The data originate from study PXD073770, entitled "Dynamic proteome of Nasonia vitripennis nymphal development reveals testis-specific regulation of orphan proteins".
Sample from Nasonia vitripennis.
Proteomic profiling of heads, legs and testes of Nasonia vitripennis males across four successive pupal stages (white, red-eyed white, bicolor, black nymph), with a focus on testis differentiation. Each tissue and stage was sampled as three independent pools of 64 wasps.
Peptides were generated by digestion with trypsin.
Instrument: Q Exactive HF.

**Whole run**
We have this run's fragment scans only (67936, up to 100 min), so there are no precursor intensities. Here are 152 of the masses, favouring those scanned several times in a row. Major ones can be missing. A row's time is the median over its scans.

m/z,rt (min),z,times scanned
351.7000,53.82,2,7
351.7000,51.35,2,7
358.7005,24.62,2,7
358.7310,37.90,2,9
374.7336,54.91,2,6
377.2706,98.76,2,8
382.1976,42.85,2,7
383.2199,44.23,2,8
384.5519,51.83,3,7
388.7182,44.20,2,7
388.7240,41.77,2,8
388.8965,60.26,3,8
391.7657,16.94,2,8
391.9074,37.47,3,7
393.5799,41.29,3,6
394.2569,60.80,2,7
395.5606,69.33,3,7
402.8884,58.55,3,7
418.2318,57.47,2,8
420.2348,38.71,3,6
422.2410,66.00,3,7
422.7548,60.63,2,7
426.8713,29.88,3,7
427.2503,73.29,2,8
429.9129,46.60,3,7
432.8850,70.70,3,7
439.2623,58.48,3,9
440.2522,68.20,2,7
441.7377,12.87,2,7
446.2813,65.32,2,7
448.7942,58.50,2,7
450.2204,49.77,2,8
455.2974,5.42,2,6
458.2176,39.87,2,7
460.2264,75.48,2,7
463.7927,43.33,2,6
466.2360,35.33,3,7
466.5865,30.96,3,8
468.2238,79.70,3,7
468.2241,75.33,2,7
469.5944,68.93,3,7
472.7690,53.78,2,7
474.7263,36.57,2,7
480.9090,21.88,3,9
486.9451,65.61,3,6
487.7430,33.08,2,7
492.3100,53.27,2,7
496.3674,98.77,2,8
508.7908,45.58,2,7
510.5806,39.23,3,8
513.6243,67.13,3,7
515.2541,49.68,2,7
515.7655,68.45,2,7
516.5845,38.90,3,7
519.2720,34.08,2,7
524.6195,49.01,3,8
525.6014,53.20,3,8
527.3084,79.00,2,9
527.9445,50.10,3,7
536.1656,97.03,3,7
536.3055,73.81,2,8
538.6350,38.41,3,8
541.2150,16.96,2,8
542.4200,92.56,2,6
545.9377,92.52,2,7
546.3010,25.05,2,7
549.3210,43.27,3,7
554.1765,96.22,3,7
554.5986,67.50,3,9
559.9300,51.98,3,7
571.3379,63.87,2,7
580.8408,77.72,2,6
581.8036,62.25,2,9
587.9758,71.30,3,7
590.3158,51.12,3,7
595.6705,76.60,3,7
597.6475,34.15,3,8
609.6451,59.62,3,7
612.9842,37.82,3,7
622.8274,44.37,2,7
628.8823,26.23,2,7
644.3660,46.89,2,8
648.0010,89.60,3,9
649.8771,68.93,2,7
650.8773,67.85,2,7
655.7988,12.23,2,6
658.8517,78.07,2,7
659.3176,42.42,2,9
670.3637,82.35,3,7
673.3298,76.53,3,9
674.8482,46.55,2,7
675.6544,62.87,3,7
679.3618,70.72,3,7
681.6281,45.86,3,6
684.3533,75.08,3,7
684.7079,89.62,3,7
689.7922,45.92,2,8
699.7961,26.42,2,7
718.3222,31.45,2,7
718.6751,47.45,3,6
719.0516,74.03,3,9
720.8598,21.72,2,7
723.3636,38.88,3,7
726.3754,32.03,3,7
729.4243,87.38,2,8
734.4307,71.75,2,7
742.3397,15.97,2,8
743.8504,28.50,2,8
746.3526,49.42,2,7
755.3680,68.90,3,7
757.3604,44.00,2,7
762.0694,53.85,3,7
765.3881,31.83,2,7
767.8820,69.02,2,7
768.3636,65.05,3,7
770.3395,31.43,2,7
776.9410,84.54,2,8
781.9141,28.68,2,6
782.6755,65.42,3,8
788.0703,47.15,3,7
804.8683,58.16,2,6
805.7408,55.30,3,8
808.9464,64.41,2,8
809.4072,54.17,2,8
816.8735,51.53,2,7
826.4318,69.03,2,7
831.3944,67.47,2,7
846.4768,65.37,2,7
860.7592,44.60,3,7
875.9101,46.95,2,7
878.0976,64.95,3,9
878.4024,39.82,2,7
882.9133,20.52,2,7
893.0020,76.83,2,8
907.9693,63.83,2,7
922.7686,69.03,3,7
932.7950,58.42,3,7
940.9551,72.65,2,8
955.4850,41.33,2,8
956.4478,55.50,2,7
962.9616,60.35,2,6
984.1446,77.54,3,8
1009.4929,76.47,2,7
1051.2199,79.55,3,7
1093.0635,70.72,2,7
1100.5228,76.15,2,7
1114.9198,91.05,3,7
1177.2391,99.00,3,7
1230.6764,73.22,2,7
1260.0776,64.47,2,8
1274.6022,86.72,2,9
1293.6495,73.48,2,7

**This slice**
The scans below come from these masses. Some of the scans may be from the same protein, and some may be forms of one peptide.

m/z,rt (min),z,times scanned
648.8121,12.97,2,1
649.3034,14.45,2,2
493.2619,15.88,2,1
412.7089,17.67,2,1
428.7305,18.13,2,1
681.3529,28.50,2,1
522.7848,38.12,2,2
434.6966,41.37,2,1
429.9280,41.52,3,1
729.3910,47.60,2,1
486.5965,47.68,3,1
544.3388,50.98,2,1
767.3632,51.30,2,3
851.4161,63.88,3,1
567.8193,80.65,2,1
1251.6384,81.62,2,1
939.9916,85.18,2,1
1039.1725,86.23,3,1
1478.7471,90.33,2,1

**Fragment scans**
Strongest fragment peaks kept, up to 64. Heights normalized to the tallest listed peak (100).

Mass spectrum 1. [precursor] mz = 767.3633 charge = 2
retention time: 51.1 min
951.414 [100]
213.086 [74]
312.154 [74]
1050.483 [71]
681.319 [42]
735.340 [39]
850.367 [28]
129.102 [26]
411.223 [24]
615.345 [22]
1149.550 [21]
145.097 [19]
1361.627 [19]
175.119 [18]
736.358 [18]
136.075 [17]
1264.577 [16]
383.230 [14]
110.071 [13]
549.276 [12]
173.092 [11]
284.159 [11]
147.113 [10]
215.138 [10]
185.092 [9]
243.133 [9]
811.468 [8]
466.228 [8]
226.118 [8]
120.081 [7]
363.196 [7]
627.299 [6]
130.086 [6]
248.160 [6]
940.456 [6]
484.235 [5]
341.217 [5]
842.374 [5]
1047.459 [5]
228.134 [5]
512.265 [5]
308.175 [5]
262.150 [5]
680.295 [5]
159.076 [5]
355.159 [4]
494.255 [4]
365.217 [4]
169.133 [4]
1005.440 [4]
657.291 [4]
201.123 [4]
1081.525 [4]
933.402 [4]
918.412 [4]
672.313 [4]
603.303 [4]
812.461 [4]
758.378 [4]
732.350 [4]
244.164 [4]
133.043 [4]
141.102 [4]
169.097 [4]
Marked peaks: 175.119 -> y1 +R, 262.150 -> y2 +S, 363.196 -> y3 +T, 549.276 -> y4 +W, 735.340 -> y6 +GE, 850.367 -> y7 +D, 951.414 -> y8 +T, 1050.483 -> y9 +V, 1149.550 -> y10 +V, 1264.577 -> y11 +D, 1361.627 -> y12 +P, 681.319 -> y12²⁺, 173.092 -> b2 +TA, 484.235 -> b5 +PDV, 933.402 -> y8-H2O, 672.313 -> y12-H2O²⁺, 466.228 -> b5-H2O, 145.097 -> a2, 141.102 -> internal AP-CO, 169.097 -> internal AP, 185.092 -> internal PD-CO, 201.123 -> internal VT, 213.086 -> internal PD, 312.154 -> internal PDV, 411.223 -> internal PDVV, 627.299 -> internal PDVVTD
Candidate: TAPDVVTDGEWTSR 0.99
Protein: AP-2 complex subunit alpha (A0A7M7Q9L9)

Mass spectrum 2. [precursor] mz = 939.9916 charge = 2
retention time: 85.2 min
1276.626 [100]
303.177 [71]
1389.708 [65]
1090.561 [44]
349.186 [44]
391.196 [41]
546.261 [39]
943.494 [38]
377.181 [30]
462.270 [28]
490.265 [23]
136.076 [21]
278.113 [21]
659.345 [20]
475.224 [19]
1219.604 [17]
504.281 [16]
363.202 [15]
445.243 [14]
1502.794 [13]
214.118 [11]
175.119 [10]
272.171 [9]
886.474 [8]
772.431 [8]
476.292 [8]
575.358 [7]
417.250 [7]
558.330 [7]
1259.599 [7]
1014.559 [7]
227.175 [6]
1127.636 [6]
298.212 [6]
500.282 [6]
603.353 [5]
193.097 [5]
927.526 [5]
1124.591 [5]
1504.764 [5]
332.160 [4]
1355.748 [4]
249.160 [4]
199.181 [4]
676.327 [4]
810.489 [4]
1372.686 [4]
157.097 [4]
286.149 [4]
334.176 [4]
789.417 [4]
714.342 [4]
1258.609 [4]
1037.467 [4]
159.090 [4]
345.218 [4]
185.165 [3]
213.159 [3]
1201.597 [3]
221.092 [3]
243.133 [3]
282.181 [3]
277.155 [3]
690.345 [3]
Marked peaks: 175.119 -> y1 +R, 303.177 -> y2 +Q, 475.224 -> y4 +GD, 546.261 -> y5 +A, 659.345 -> y6 +I, 772.431 -> y7 +L, 886.474 -> y8 +N, 943.494 -> y9 +G, 1090.561 -> y10 +F, 1219.604 -> y11 +E, 1276.626 -> y12 +G, 1389.708 -> y13 +L, 1502.794 -> y14 +I, 157.097 -> b2 +VG, 214.118 -> b3 +G, 377.181 -> b4 +Y, 490.265 -> b5 +I, 603.353 -> b6 +L, 789.417 -> b8 +GE, 286.149 -> y2-NH3, 1201.597 -> y11-H2O, 1258.609 -> y12-H2O, 1259.599 -> y12-NH3, 1372.686 -> y13-NH3, 349.186 -> a4, 462.270 -> a5, 575.358 -> a6, 193.097 -> internal GY-CO, 199.181 -> internal IL-CO, 221.092 -> internal GY, 227.175 -> internal IL, 249.160 -> internal YI-CO, 277.155 -> internal YI, 278.113 -> internal GGY, 298.212 -> internal LIA, 334.176 -> internal GYI, 391.196 -> internal GGYI, 136.076 -> imm(Y)
Candidate: VGGYILGEFGNLIAGDQR 0.99
Protein: AP-2 complex subunit alpha (A0A7M7Q9L9)

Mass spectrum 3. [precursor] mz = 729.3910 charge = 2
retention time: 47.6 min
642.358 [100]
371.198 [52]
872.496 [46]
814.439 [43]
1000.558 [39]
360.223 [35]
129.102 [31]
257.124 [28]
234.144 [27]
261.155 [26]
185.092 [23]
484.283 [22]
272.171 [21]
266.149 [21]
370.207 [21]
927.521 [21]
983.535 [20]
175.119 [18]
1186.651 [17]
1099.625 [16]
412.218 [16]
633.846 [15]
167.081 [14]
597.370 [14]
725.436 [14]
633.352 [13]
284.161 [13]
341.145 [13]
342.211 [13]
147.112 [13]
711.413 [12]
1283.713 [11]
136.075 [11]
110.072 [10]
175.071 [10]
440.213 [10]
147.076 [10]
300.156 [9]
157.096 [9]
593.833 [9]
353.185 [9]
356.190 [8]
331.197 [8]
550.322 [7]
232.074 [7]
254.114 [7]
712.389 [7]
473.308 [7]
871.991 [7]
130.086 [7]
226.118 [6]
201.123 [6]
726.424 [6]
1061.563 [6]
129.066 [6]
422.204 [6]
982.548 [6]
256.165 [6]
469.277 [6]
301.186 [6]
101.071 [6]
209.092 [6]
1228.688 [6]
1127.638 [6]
Marked peaks: 147.112 -> y1 +K, 234.144 -> y2 +S, 371.198 -> y3 +H, 484.283 -> y4 +L, 597.370 -> y5 +L, 725.436 -> y6 +Q, 872.496 -> y7 +F, 1000.558 -> y8 +Q, 1099.625 -> y9 +V, 550.322 -> y9²⁺, 1186.651 -> y10 +S, 593.833 -> y10²⁺, 1283.713 -> y11 +P, 642.358 -> y11²⁺, 175.071 -> b2 +SS, 129.102 -> y1-H2O, 130.086 -> y1-NH3, 982.548 -> y8-H2O, 983.535 -> y8-NH3, 633.352 -> y11-H2O²⁺, 633.846 -> y11-NH3²⁺, 254.114 -> b3-H2O, 341.145 -> b4-H2O, 440.213 -> b5-H2O, 147.076 -> a2, 157.096 -> internal SP-CO, 167.081 -> internal SP-H2O, 185.092 -> internal SP, 266.149 -> internal PSV-H2O, 284.161 -> internal PSV, 412.218 -> internal PSVQ, 101.071 -> imm(Q), 110.072 -> imm(H)
Candidate: SSPSVQFQLLHSK 0.99
Protein: AP-2 complex subunit alpha (A0A7M7Q9L9)
Probable second peptide in the scan: AC(+57.02)TSILPANASNIK (2+, m/z 730.38): 232.074 -> b2, 814.439 -> y8, 927.521 -> y9, 1127.638 -> y11, 1228.688 -> y12

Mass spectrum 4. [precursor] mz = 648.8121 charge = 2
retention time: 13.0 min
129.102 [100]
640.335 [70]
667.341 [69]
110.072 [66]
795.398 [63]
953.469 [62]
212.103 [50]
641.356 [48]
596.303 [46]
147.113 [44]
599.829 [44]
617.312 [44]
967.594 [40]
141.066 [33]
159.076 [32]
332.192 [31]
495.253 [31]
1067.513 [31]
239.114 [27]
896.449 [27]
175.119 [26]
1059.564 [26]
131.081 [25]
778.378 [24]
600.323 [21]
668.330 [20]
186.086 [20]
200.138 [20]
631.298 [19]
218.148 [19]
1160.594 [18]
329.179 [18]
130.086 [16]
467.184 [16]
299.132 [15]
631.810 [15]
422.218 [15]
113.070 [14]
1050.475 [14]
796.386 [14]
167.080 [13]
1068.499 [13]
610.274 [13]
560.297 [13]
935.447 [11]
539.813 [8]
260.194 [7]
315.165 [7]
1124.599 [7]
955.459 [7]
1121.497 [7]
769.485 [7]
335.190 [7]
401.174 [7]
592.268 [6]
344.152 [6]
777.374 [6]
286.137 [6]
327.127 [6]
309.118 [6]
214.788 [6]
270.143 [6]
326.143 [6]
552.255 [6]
Marked peaks: 147.113 -> y1 +K, 218.148 -> y2 +A, 332.192 -> y3 +N, 495.253 -> y4 +Y, 596.303 -> y5 +T, 667.341 -> y6 +A, 795.398 -> y7 +Q, 896.449 -> y8 +T, 953.469 -> y9 +G, 1067.513 -> y10 +N, 159.076 -> b2 +GT, 344.152 -> b4 +AN, 401.174 -> b5 +G, 129.102 -> y1-H2O, 130.086 -> y1-NH3, 200.138 -> y2-H2O, 315.165 -> y3-NH3, 778.378 -> y7-NH3, 935.447 -> y9-H2O, 1050.475 -> y10-NH3, 141.066 -> b2-H2O, 212.103 -> b3-H2O, 326.143 -> b4-H2O, 327.127 -> b4-NH3, 131.081 -> a2, 186.086 -> internal AN
Candidate: GTANGTQATYNAK 0.99
Protein: AP-2 complex subunit alpha (A0A7M7Q9L9)

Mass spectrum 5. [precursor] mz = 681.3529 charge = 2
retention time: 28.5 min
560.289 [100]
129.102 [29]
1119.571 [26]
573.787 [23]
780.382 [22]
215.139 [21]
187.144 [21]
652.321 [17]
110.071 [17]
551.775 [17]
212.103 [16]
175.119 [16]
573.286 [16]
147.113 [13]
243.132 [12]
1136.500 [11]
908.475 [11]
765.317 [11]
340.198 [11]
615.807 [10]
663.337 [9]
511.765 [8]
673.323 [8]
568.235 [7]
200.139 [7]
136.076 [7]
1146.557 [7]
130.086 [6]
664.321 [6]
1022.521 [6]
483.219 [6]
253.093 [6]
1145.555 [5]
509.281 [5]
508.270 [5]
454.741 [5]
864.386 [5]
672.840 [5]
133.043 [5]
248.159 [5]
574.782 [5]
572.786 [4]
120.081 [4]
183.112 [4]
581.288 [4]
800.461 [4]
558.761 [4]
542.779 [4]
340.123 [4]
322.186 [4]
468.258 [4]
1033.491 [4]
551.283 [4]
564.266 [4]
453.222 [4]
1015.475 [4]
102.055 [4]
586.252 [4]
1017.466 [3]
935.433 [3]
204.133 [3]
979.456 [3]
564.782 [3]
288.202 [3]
Marked peaks: 175.119 -> y1 +R, 322.186 -> y2 +F, 453.222 -> y3 +M, 581.288 -> y4 +Q, 652.321 -> y5 +A, 780.382 -> y6 +Q, 908.475 -> y7 +K, 454.741 -> y7²⁺, 1022.521 -> y8 +N, 511.765 -> y8²⁺, 1119.571 -> y9 +P, 560.289 -> y9²⁺, 243.132 -> b2 +LE, 551.775 -> y9-NH3²⁺, 615.807 -> y10-H2O²⁺, 215.139 -> a2, 672.840 -> precursor-NH3²⁺, 212.103 -> internal PN, 340.198 -> internal PNK, 468.258 -> internal PNKQ, 102.055 -> imm(E), 120.081 -> imm(F)
Candidate: LEPNKQAQMFR 0.99
Protein: AP-2 complex subunit alpha (A0A7M7Q9L9)

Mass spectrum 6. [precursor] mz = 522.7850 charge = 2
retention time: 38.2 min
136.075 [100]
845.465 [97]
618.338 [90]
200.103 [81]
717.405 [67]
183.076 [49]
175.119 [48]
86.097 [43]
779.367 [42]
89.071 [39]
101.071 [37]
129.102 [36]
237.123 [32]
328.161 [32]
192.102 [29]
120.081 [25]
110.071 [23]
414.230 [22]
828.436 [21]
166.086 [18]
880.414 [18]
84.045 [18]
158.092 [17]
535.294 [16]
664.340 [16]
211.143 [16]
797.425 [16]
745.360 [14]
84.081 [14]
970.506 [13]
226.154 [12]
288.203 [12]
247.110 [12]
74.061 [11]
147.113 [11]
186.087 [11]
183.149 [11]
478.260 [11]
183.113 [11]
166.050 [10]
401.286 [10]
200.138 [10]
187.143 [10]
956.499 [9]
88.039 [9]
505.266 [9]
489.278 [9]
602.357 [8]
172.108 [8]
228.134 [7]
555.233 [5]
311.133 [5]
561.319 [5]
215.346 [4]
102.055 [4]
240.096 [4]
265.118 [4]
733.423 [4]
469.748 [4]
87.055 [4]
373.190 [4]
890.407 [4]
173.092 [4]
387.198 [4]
Marked peaks: 175.119 -> y1 +R, 288.203 -> y2 +L, 401.286 -> y3 +L, 561.319 -> y4 +C(+57.02), 618.338 -> y5 +G, 717.405 -> y6 +V, 845.465 -> y7 +Q, 200.103 -> b2 +AQ, 328.161 -> b3 +Q, 158.092 -> y1-NH3, 828.436 -> y7-NH3, 956.499 -> y8-NH3, 183.076 -> b2-NH3, 311.133 -> b3-NH3, 172.108 -> a2, 200.138 -> internal QV-CO, 228.134 -> internal QV, 84.045 -> imm(Q-NH3), 86.097 -> imm(L/I), 101.071 -> imm(Q)
Candidate: AQQVGC(+57.02)LLR 0.99
Protein: AP-2 complex subunit alpha (A0A7M7Q9L9)

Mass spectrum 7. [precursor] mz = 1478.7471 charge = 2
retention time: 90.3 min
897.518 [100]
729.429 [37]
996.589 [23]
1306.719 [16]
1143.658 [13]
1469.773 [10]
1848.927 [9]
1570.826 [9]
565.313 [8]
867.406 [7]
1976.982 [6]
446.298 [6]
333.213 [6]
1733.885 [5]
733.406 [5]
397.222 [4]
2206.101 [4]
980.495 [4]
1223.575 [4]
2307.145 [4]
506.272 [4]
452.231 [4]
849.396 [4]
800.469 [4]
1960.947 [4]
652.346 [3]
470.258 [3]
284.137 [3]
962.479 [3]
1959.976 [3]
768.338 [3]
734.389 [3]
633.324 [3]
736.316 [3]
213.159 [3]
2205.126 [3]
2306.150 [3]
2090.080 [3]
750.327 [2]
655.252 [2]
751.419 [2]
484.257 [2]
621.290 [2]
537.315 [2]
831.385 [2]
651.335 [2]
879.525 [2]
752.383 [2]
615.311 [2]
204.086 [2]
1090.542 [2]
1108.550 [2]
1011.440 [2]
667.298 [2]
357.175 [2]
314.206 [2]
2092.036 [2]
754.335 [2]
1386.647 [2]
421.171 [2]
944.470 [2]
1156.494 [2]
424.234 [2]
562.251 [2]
Marked peaks: 333.213 -> y3 +SVK, 446.298 -> y4 +L, 729.429 -> y6 +PW, 800.469 -> y7 +A, 897.518 -> y8 +P, 996.589 -> y9 +V, 1143.658 -> y10 +F, 1306.719 -> y11 +Y, 1469.773 -> y12 +Y, 1570.826 -> y13 +T, 1733.885 -> y14 +Y, 1848.927 -> y15 +D, 1976.982 -> y16 +Q, 2090.080 -> y17 +L, 2306.150 -> y19 +TD, 213.159 -> b2 +IV, 314.206 -> b3 +T, 651.335 -> b6 +SSY, 752.383 -> b7 +T, 867.406 -> b8 +D, 980.495 -> b9 +L, 1108.550 -> b10 +Q, 1223.575 -> b11 +D, 1386.647 -> b12 +Y, 1959.976 -> y16-NH3, 470.258 -> b5-H2O, 633.324 -> b6-H2O, 849.396 -> b8-H2O, 962.479 -> b9-H2O, 1090.542 -> b10-H2O, 284.137 -> internal PW, 357.175 -> internal DLQ, 397.222 -> internal PWL, 452.231 -> internal PAPW, 484.257 -> internal PWLS, 565.313 -> internal PAPWL, 652.346 -> internal PAPWLS, 2307.145 -> y19+i
Candidate: IVTSSYTDLQDYTYYFVPAPWLSVK 0.90
Protein: AP-2 complex subunit alpha (A0A7M7Q9L9)

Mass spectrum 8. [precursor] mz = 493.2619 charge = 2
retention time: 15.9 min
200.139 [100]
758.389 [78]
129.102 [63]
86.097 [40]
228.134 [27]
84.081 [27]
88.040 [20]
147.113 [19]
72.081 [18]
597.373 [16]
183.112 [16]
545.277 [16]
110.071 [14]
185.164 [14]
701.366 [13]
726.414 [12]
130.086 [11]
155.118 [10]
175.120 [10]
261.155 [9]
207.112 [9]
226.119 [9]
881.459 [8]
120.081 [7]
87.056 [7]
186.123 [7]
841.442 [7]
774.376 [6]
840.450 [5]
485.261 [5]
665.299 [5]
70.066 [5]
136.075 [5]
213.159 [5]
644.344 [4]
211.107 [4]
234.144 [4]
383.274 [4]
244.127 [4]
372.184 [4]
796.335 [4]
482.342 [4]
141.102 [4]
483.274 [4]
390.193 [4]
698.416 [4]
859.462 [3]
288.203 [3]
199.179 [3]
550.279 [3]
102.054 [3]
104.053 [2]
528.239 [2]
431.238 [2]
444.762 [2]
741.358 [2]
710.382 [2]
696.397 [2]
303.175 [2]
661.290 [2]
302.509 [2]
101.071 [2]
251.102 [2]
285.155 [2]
Marked peaks: 175.120 -> y1 +R, 303.175 -> y2 +Q, 431.238 -> y3 +Q, 545.277 -> y4 +N, 644.344 -> y5 +V, 701.366 -> y6 +G, 758.389 -> y7 +G, 228.134 -> b2 +NL, 285.155 -> b3 +G, 741.358 -> y7-NH3, 211.107 -> b2-NH3, 87.056 -> a1, 200.139 -> a2, 72.081 -> imm(V), 86.097 -> imm(L/I), 101.071 -> imm(Q)
Candidate: NLGGVNQQR 0.99
Protein: AP-2 complex subunit alpha (A0A7M7Q9L9)
Probable second peptide in the scan: RIIVDENK (2+, m/z 493.78): 147.113 -> y1, 261.155 -> y2, 383.274 -> b3, 482.342 -> b4, 597.373 -> b5, 726.414 -> b6, 840.450 -> b7

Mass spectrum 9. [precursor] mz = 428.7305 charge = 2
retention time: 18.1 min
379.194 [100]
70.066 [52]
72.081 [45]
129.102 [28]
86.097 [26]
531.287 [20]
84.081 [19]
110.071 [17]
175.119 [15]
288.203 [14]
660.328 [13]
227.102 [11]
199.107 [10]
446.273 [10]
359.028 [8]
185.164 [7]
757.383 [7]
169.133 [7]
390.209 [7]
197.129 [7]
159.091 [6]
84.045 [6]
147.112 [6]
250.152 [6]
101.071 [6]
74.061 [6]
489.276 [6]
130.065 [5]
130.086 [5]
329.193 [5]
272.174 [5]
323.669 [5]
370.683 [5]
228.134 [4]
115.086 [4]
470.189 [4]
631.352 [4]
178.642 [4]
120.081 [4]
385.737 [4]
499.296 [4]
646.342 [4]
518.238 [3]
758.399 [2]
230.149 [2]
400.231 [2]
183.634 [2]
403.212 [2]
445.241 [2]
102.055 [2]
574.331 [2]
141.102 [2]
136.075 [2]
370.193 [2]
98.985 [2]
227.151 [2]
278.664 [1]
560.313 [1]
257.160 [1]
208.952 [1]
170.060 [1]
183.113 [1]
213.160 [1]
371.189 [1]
Marked peaks: 175.119 -> y1 +R, 288.203 -> y2 +I, 531.287 -> y4 +NE, 660.328 -> y5 +E, 757.383 -> y6 +P, 379.194 -> y6²⁺, 197.129 -> b2 +VP, 370.193 -> y6-H2O²⁺, 370.683 -> y6-NH3²⁺, 169.133 -> a2, 199.107 -> internal PE-CO, 227.102 -> internal PE, 470.189 -> internal PENE, 70.066 -> imm(P), 72.081 -> imm(V), 84.045 -> imm(E-H2O), 86.097 -> imm(L/I), 102.055 -> imm(E)
Candidate: VPENEIR 0.98
Protein: AP-2 complex subunit alpha (A0A7M7Q9L9)

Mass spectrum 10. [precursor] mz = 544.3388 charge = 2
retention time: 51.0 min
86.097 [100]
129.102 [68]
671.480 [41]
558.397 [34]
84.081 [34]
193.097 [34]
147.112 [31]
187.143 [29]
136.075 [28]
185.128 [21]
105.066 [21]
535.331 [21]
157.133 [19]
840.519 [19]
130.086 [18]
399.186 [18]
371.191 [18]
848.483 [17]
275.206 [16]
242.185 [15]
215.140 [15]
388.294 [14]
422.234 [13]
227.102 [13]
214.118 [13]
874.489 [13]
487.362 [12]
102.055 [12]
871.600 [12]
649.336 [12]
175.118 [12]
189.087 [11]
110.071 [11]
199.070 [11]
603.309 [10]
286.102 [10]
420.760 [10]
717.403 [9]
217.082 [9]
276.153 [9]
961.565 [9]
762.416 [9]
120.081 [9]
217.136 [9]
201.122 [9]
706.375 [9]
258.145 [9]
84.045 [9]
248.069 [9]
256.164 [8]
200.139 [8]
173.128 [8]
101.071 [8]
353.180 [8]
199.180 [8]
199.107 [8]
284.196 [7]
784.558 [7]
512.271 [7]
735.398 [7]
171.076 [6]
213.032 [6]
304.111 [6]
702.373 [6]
Marked peaks: 147.112 -> y1 +K, 275.206 -> y2 +K, 388.294 -> y3 +L, 487.362 -> y4 +V, 558.397 -> y5 +A, 671.480 -> y6 +L, 784.558 -> y7 +I, 871.600 -> y8 +S, 217.082 -> b2 +ES, 304.111 -> b3 +S, 129.102 -> y1-H2O, 130.086 -> y1-NH3, 199.070 -> b2-H2O, 286.102 -> b3-H2O, 399.186 -> b4-H2O, 512.271 -> b5-H2O, 102.055 -> a1, 189.087 -> a2, 535.331 -> precursor-H2O²⁺, 284.196 -> internal LAV, 84.045 -> imm(E-H2O), 84.081 -> imm(K-NH3), 86.097 -> imm(L/I)
Candidate: ESSILAVLKK 0.99
Protein: AP-2 complex subunit alpha (A0A7M7Q9L9)

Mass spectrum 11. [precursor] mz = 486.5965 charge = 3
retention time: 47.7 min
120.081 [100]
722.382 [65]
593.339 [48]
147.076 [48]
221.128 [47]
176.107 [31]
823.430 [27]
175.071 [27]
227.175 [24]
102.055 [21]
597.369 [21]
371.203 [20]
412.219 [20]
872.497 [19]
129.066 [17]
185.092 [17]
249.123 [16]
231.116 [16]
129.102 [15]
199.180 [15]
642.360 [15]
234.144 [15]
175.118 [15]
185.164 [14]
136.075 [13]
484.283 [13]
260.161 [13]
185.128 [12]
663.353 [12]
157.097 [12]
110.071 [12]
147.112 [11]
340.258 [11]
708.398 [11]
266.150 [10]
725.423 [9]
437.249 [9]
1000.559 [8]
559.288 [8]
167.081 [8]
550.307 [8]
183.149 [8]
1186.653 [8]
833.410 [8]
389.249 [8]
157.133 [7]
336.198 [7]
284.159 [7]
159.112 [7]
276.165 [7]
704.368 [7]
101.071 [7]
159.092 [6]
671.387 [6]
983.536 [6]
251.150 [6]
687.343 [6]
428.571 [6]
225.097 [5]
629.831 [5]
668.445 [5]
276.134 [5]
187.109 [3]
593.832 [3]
Same neutral mass as scan 3, in a different charge state and at about the same time. Shared peaks include that scan's y4, y5, y6, y7, y8, y10, y10²⁺ and y11²⁺.
Marked peaks: 147.112 -> y1 +K, 234.144 -> y2 +S, 371.203 -> y3 +H, 484.283 -> y4 +L, 597.369 -> y5 +L, 725.423 -> y6 +Q, 872.497 -> y7 +F, 1000.559 -> y8 +Q, 1186.653 -> y10 +SV, 593.832 -> y10²⁺, 642.360 -> y11²⁺ +P, 428.571 -> y11³⁺, 175.071 -> b2 +SS, 129.102 -> y1-H2O, 708.398 -> y6-NH3, 983.536 -> y8-NH3, 147.076 -> a2, 266.150 -> internal PSV-H2O, 284.159 -> internal PSV, 412.219 -> internal PSVQ, 559.288 -> internal PSVQF, 687.343 -> internal PSVQFQ, 101.071 -> imm(Q), 110.071 -> imm(H), 120.081 -> imm(F)
Candidate: SSPSVQFQLLHSK 0.99
Protein: AP-2 complex subunit alpha (A0A7M7Q9L9)
Probable second peptide in the scan: FTEGFITR (2+, m/z 485.75): 175.118 -> y1, 249.123 -> b2, 276.165 -> y2, 389.249 -> y3, 593.339 -> y5, 722.382 -> y6, 823.430 -> y7

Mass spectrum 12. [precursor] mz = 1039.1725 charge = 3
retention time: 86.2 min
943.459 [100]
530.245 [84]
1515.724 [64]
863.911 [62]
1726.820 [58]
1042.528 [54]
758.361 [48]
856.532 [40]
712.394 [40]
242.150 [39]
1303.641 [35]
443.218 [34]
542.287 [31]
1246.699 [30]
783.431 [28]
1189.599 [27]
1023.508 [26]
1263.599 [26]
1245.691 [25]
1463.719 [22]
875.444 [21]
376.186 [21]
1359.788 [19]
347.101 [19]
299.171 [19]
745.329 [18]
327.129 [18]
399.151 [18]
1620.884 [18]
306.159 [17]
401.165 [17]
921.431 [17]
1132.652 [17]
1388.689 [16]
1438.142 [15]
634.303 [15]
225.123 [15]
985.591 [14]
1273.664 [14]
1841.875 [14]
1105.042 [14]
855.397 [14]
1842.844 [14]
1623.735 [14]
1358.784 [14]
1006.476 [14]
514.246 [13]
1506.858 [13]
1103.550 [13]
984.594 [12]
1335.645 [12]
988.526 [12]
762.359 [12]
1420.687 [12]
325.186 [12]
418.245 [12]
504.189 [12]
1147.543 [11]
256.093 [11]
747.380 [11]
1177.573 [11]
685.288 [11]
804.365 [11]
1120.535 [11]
Marked peaks: 306.159 -> y2 +MR, 443.218 -> y3 +H, 542.287 -> y4 +V, 712.394 -> y6 +GI, 783.431 -> y7 +A, 943.459 -> y8 +C(+57.02), 1042.528 -> y9 +V, 1189.599 -> y10 +F, 1303.641 -> y11 +N, 1515.724 -> y13 +PD, 758.361 -> y13²⁺, 1726.820 -> y15 +PN, 863.911 -> y15²⁺, 921.431 -> y16²⁺ +D, 1006.476 -> y18²⁺ +GI, 1120.535 -> y20²⁺ +LD, 242.150 -> b2 +LQ, 299.171 -> b3 +G, 634.303 -> b6 +FGM, 762.359 -> b7 +Q, 875.444 -> b8 +L, 988.526 -> b9 +L, 1103.550 -> b10 +D, 1273.664 -> b12 +GI, 1388.689 -> b13 +D, 855.397 -> y15-NH3²⁺, 225.123 -> b2-NH3, 745.329 -> b7-NH3, 327.129 -> internal DPN, 401.165 -> internal DGID
Candidate: LQGFGMQLLDGIDPNPDNFVC(+57.02)AGIVHMR selected as M+1 0.99
Protein: AP-2 complex subunit alpha (A0A7M7Q9L9)

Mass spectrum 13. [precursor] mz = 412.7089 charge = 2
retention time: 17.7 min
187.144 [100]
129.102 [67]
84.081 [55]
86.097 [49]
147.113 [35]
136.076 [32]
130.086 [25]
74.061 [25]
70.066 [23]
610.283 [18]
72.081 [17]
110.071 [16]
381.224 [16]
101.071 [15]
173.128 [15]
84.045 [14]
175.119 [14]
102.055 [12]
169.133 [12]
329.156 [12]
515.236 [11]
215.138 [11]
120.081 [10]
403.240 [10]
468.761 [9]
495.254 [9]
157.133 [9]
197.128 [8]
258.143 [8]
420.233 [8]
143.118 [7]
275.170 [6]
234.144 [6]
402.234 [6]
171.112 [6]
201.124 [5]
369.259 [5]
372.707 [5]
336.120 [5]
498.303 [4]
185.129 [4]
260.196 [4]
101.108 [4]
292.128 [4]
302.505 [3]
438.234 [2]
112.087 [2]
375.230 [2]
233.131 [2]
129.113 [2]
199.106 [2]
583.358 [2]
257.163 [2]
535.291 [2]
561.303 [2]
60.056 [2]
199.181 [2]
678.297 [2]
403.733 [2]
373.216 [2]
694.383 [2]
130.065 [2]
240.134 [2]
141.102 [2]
Marked peaks: 147.113 -> y1 +K, 275.170 -> y2 +Q, 438.234 -> y3 +Y, 495.254 -> y4 +G, 610.283 -> y5 +D, 215.138 -> b2 +TL, 129.102 -> y1-H2O, 130.086 -> y1-NH3, 258.143 -> y2-NH3, 197.128 -> b2-H2O, 74.061 -> a1, 187.144 -> a2, 292.128 -> internal YQ, 336.120 -> internal DGY, 84.045 -> imm(Q-NH3), 84.081 -> imm(K-NH3), 86.097 -> imm(L/I), 101.071 -> imm(Q), 101.108 -> imm(K), 136.076 -> imm(Y)
Candidate: TLDGYQK 0.90
Protein: AP-2 complex subunit alpha (A0A7M7Q9L9)

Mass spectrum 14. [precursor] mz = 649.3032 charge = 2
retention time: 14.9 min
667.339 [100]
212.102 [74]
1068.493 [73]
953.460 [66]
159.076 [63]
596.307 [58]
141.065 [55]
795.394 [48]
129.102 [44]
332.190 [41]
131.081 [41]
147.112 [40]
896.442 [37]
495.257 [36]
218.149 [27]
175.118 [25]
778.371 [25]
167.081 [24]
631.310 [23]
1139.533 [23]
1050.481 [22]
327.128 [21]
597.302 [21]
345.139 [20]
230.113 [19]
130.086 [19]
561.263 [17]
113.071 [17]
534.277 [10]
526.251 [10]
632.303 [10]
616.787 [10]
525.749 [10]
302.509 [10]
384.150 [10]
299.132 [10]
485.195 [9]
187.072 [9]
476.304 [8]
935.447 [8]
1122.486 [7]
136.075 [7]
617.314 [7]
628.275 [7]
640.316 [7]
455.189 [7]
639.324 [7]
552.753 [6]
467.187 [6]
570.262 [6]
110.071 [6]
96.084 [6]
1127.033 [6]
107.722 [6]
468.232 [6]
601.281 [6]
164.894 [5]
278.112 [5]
Compared with scan 4, the neutral mass is about 0.98 Da heavier. The peaks in common include that scan's y2, y3, y4, y5, y6, y7, y8 and y9. Moved by the same mass: that scan's b4 to 345.139, y10 to 1068.493.
Marked peaks: 147.112 -> y1 +K, 218.149 -> y2 +A, 332.190 -> y3 +N, 495.257 -> y4 +Y, 596.307 -> y5 +T, 667.339 -> y6 +A, 795.394 -> y7 +Q, 896.442 -> y8 +T, 953.460 -> y9 +G, 1068.493 -> y10 +N(+0.98), 1139.533 -> y11 +A, 570.262 -> y11²⁺, 159.076 -> b2 +GT, 230.113 -> b3 +A, 345.139 -> b4 +N(+0.98), 129.102 -> y1-H2O, 130.086 -> y1-NH3, 778.371 -> y7-NH3, 935.447 -> y9-H2O, 468.232 -> y9-H2O²⁺, 1050.481 -> y10-H2O, 525.749 -> y10-H2O²⁺, 1122.486 -> y11-NH3, 561.263 -> y11-H2O²⁺, 141.065 -> b2-H2O, 212.102 -> b3-H2O, 327.128 -> b4-H2O, 384.150 -> b5-H2O, 485.195 -> b6-H2O, 131.081 -> a2, 187.072 -> internal AN(+0.98), 278.112 -> internal YN, 136.075 -> imm(Y), 526.251 -> y10-H2O²⁺+i
Candidate: GTAN(+0.98)GTQATYNAK 0.99
Protein: AP-2 complex subunit alpha (A0A7M7Q9L9)

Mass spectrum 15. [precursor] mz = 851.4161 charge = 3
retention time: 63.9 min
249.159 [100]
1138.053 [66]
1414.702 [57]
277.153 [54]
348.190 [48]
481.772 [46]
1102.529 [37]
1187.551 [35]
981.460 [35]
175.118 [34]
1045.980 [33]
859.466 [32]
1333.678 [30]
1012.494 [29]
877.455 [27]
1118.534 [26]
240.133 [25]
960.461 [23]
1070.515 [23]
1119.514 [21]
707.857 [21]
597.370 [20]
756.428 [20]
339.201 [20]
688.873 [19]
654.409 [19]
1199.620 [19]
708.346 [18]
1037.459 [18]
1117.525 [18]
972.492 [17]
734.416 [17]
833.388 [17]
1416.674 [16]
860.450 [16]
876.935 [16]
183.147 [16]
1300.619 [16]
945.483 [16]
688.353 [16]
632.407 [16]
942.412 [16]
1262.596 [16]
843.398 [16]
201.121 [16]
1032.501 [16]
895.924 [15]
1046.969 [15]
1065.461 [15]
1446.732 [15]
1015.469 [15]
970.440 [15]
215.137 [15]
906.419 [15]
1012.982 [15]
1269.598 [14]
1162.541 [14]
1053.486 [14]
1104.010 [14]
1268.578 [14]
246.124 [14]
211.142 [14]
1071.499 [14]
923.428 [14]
Marked peaks: 1333.678 -> y12, 1446.732 -> y13 +L, 981.460 -> y17²⁺, 1045.980 -> y18²⁺ +E, 1102.529 -> y19²⁺ +L, 1138.053 -> y20²⁺ +A, 277.153 -> b2 +YL, 348.190 -> b3 +A, 1037.459 -> y18-NH3²⁺, 249.159 -> a2
Candidate: YLALESMC(+57.02)HLATSEFSHEAVKK selected as M+1 0.90
Protein: AP-2 complex subunit alpha (A0A7M7Q9L9)

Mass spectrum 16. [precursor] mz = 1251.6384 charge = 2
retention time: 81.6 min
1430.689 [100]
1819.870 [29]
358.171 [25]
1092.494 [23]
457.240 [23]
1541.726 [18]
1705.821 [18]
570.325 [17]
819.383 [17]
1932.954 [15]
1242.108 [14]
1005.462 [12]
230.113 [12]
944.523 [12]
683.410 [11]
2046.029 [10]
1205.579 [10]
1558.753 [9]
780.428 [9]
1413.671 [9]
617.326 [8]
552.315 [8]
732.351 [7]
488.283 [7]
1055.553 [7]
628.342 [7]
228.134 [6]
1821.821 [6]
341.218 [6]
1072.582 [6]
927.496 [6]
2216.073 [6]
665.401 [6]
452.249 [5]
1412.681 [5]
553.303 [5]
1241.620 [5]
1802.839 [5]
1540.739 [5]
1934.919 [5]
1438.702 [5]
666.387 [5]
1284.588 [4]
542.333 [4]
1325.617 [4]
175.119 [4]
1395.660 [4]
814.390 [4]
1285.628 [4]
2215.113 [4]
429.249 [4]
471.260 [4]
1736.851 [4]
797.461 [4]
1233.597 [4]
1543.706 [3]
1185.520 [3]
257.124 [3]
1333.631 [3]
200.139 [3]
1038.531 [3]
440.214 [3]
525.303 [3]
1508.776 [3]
Marked peaks: 488.283 -> y4, 617.326 -> y5 +E, 732.351 -> y6 +D, 819.383 -> y7 +S, 1005.462 -> y8 +W, 1092.494 -> y9 +S, 1205.579 -> y10 +L, 1333.631 -> y11 +Q, 1430.689 -> y12 +P, 1558.753 -> y13 +Q, 1705.821 -> y14 +F, 1819.870 -> y15 +N, 1932.954 -> y16 +L, 2046.029 -> y17 +L, 230.113 -> b2 +TQ, 358.171 -> b3 +Q, 457.240 -> b4 +V, 570.325 -> b5 +L, 683.410 -> b6 +L, 797.461 -> b7 +N, 944.523 -> b8 +F, 1072.582 -> b9 +Q, 471.260 -> y4-NH3, 1412.681 -> y12-H2O, 1413.671 -> y12-NH3, 1540.739 -> y13-H2O, 1541.726 -> y13-NH3, 1802.839 -> y15-NH3, 440.214 -> b4-NH3, 552.315 -> b5-H2O, 553.303 -> b5-NH3, 665.401 -> b6-H2O, 666.387 -> b6-NH3, 780.428 -> b7-NH3, 927.496 -> b8-NH3, 1055.553 -> b9-NH3, 429.249 -> a4, 542.333 -> a5, 200.139 -> internal QV-CO, 228.134 -> internal QV, 257.124 -> internal QQ, 341.218 -> internal QVL
Candidate: TQQVLLNFQPQLSWSDENQVK 0.99
Protein: AP-2 complex subunit alpha (A0A7M7Q9L9)

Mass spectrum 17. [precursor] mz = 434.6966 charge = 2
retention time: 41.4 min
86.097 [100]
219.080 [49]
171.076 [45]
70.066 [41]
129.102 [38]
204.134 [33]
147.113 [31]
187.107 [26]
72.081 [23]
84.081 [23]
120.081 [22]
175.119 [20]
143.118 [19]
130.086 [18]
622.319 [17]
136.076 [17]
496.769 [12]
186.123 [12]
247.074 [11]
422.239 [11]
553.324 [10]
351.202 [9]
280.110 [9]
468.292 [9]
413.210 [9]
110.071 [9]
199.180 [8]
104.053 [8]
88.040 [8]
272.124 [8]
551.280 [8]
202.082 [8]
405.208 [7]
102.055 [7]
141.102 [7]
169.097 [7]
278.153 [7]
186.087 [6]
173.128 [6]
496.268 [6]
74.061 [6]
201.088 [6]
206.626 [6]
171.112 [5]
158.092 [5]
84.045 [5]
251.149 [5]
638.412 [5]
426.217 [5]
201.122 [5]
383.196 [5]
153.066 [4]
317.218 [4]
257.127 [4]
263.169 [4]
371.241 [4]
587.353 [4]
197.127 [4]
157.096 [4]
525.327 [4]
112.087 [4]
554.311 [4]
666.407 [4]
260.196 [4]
Marked peaks: 147.113 -> y1 +K, 204.134 -> y2 +G, 351.202 -> y3 +F, 422.239 -> y4 +A, 551.280 -> y5 +E, 622.319 -> y6 +A, 247.074 -> b2 +DM, 129.102 -> y1-H2O, 130.086 -> y1-NH3, 186.123 -> y2-H2O, 187.107 -> y2-NH3, 405.208 -> y4-NH3, 88.040 -> a1, 219.080 -> a2, 272.124 -> internal AEA, 84.045 -> imm(E-H2O), 84.081 -> imm(K-NH3), 102.055 -> imm(E), 104.053 -> imm(M), 120.081 -> imm(F)
Candidate: DMAEAFGK 0.99
Protein: AP-2 complex subunit alpha (A0A7M7Q9L9)

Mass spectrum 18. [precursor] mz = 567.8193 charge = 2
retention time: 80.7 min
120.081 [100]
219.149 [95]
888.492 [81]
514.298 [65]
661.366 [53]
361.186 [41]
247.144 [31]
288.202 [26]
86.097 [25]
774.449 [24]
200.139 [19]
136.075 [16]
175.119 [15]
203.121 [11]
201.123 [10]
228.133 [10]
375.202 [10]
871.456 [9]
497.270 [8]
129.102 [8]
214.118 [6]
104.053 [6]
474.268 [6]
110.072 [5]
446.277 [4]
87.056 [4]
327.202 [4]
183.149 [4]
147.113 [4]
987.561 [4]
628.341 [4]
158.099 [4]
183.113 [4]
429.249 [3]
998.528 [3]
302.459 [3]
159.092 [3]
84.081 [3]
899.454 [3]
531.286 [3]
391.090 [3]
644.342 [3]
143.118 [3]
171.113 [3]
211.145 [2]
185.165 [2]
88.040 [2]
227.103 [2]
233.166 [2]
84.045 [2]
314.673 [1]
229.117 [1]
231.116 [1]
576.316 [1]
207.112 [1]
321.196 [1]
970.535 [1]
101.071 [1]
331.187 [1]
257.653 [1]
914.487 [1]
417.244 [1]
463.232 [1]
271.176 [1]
Marked peaks: 175.119 -> y1 +R, 288.202 -> y2 +I, 417.244 -> y3 +E, 514.298 -> y4 +P, 257.653 -> y4²⁺, 661.366 -> y5 +F, 331.187 -> y5²⁺, 774.449 -> y6 +L, 888.492 -> y7 +N, 987.561 -> y8 +V, 247.144 -> b2 +FV, 361.186 -> b3 +N, 474.268 -> b4 +L, 271.176 -> y2-NH3, 497.270 -> y4-NH3, 644.342 -> y5-NH3, 970.535 -> y8-NH3, 219.149 -> a2, 446.277 -> a4, 200.139 -> internal NL-CO, 214.118 -> internal VN, 227.103 -> internal PE, 228.133 -> internal NL, 327.202 -> internal VNL, 375.202 -> internal NLF, 84.045 -> imm(E-H2O), 86.097 -> imm(L/I), 87.056 -> imm(N), 120.081 -> imm(F)
Candidate: FVNLFPEIR 0.99
Protein: AP-2 complex subunit alpha (A0A7M7Q9L9)

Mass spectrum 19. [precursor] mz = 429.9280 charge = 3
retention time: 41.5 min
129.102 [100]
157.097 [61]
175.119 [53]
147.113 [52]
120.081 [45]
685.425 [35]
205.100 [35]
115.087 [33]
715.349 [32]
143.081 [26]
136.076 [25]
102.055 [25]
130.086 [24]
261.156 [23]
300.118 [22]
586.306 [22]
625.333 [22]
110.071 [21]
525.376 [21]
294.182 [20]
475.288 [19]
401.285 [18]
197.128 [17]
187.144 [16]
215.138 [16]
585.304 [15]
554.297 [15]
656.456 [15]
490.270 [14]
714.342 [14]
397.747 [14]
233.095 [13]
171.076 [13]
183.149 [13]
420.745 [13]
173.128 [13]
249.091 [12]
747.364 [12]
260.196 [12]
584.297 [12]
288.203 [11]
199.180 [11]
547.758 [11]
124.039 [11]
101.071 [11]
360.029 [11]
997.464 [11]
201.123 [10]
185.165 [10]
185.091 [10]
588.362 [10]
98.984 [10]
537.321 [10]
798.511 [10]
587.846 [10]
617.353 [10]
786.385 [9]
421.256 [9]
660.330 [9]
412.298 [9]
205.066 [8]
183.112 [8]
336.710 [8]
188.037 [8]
Marked peaks: 147.113 -> y1 +K, 261.156 -> y2 +N, 475.288 -> y4 +TI, 685.425 -> y6 +PL, 798.511 -> y7 +L, 537.321 -> y9²⁺ +M(+15.99)K, 587.846 -> y10²⁺ +T, 215.138 -> b2 +IT, 490.270 -> b4 +M(+15.99)K, 129.102 -> y1-H2O, 130.086 -> y1-NH3, 197.128 -> b2-H2O, 187.144 -> a2
Candidate: ITM(+15.99)KLPLTINK 0.99
Protein: AP-2 complex subunit alpha (A0A7M7Q9L9)

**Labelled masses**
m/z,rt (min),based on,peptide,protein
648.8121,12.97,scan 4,GTANGTQATYNAK,AP-2 complex subunit alpha (A0A7M7Q9L9)
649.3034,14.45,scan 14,GTAN(+0.98)GTQATYNAK,AP-2 complex subunit alpha (A0A7M7Q9L9)
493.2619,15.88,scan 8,NLGGVNQQR,AP-2 complex subunit alpha (A0A7M7Q9L9)
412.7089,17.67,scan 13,TLDGYQK,AP-2 complex subunit alpha (A0A7M7Q9L9)
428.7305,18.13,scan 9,VPENEIR,AP-2 complex subunit alpha (A0A7M7Q9L9)
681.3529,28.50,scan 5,LEPNKQAQMFR,AP-2 complex subunit alpha (A0A7M7Q9L9)
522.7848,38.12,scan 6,AQQVGC(+57.02)LLR,AP-2 complex subunit alpha (A0A7M7Q9L9)
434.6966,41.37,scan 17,DMAEAFGK,AP-2 complex subunit alpha (A0A7M7Q9L9)
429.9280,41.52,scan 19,ITM(+15.99)KLPLTINK,AP-2 complex subunit alpha (A0A7M7Q9L9)
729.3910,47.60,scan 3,SSPSVQFQLLHSK,AP-2 complex subunit alpha (A0A7M7Q9L9)
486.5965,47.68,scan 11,SSPSVQFQLLHSK,AP-2 complex subunit alpha (A0A7M7Q9L9)
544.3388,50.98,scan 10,ESSILAVLKK,AP-2 complex subunit alpha (A0A7M7Q9L9)
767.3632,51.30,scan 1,TAPDVVTDGEWTSR,AP-2 complex subunit alpha (A0A7M7Q9L9)
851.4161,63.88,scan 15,YLALESMC(+57.02)HLATSEFSHEAVKK selected as M+1,AP-2 complex subunit alpha (A0A7M7Q9L9)
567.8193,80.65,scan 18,FVNLFPEIR,AP-2 complex subunit alpha (A0A7M7Q9L9)
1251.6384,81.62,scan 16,TQQVLLNFQPQLSWSDENQVK,AP-2 complex subunit alpha (A0A7M7Q9L9)
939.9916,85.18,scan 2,VGGYILGEFGNLIAGDQR,AP-2 complex subunit alpha (A0A7M7Q9L9)
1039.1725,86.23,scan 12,LQGFGMQLLDGIDPNPDNFVC(+57.02)AGIVHMR selected as M+1,AP-2 complex subunit alpha (A0A7M7Q9L9)
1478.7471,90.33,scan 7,IVTSSYTDLQDYTYYFVPAPWLSVK,AP-2 complex subunit alpha (A0A7M7Q9L9)

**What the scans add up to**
- Scans 1, 2, 3, 4, 5, 6, 7, 8, 9, 10, 11, 12, 13, 14, 15, 16, 17, 18 and 19: 17 peptides of AP-2 complex subunit alpha (A0A7M7Q9L9). These scans cover residues 48-54, 141-148, 177-190, 235-259, 347-368, 499-529, 548-556, 609-618, 624-630, 694-706, 745-765, 814-824, 842-850 and 870-917 of its 939 residues.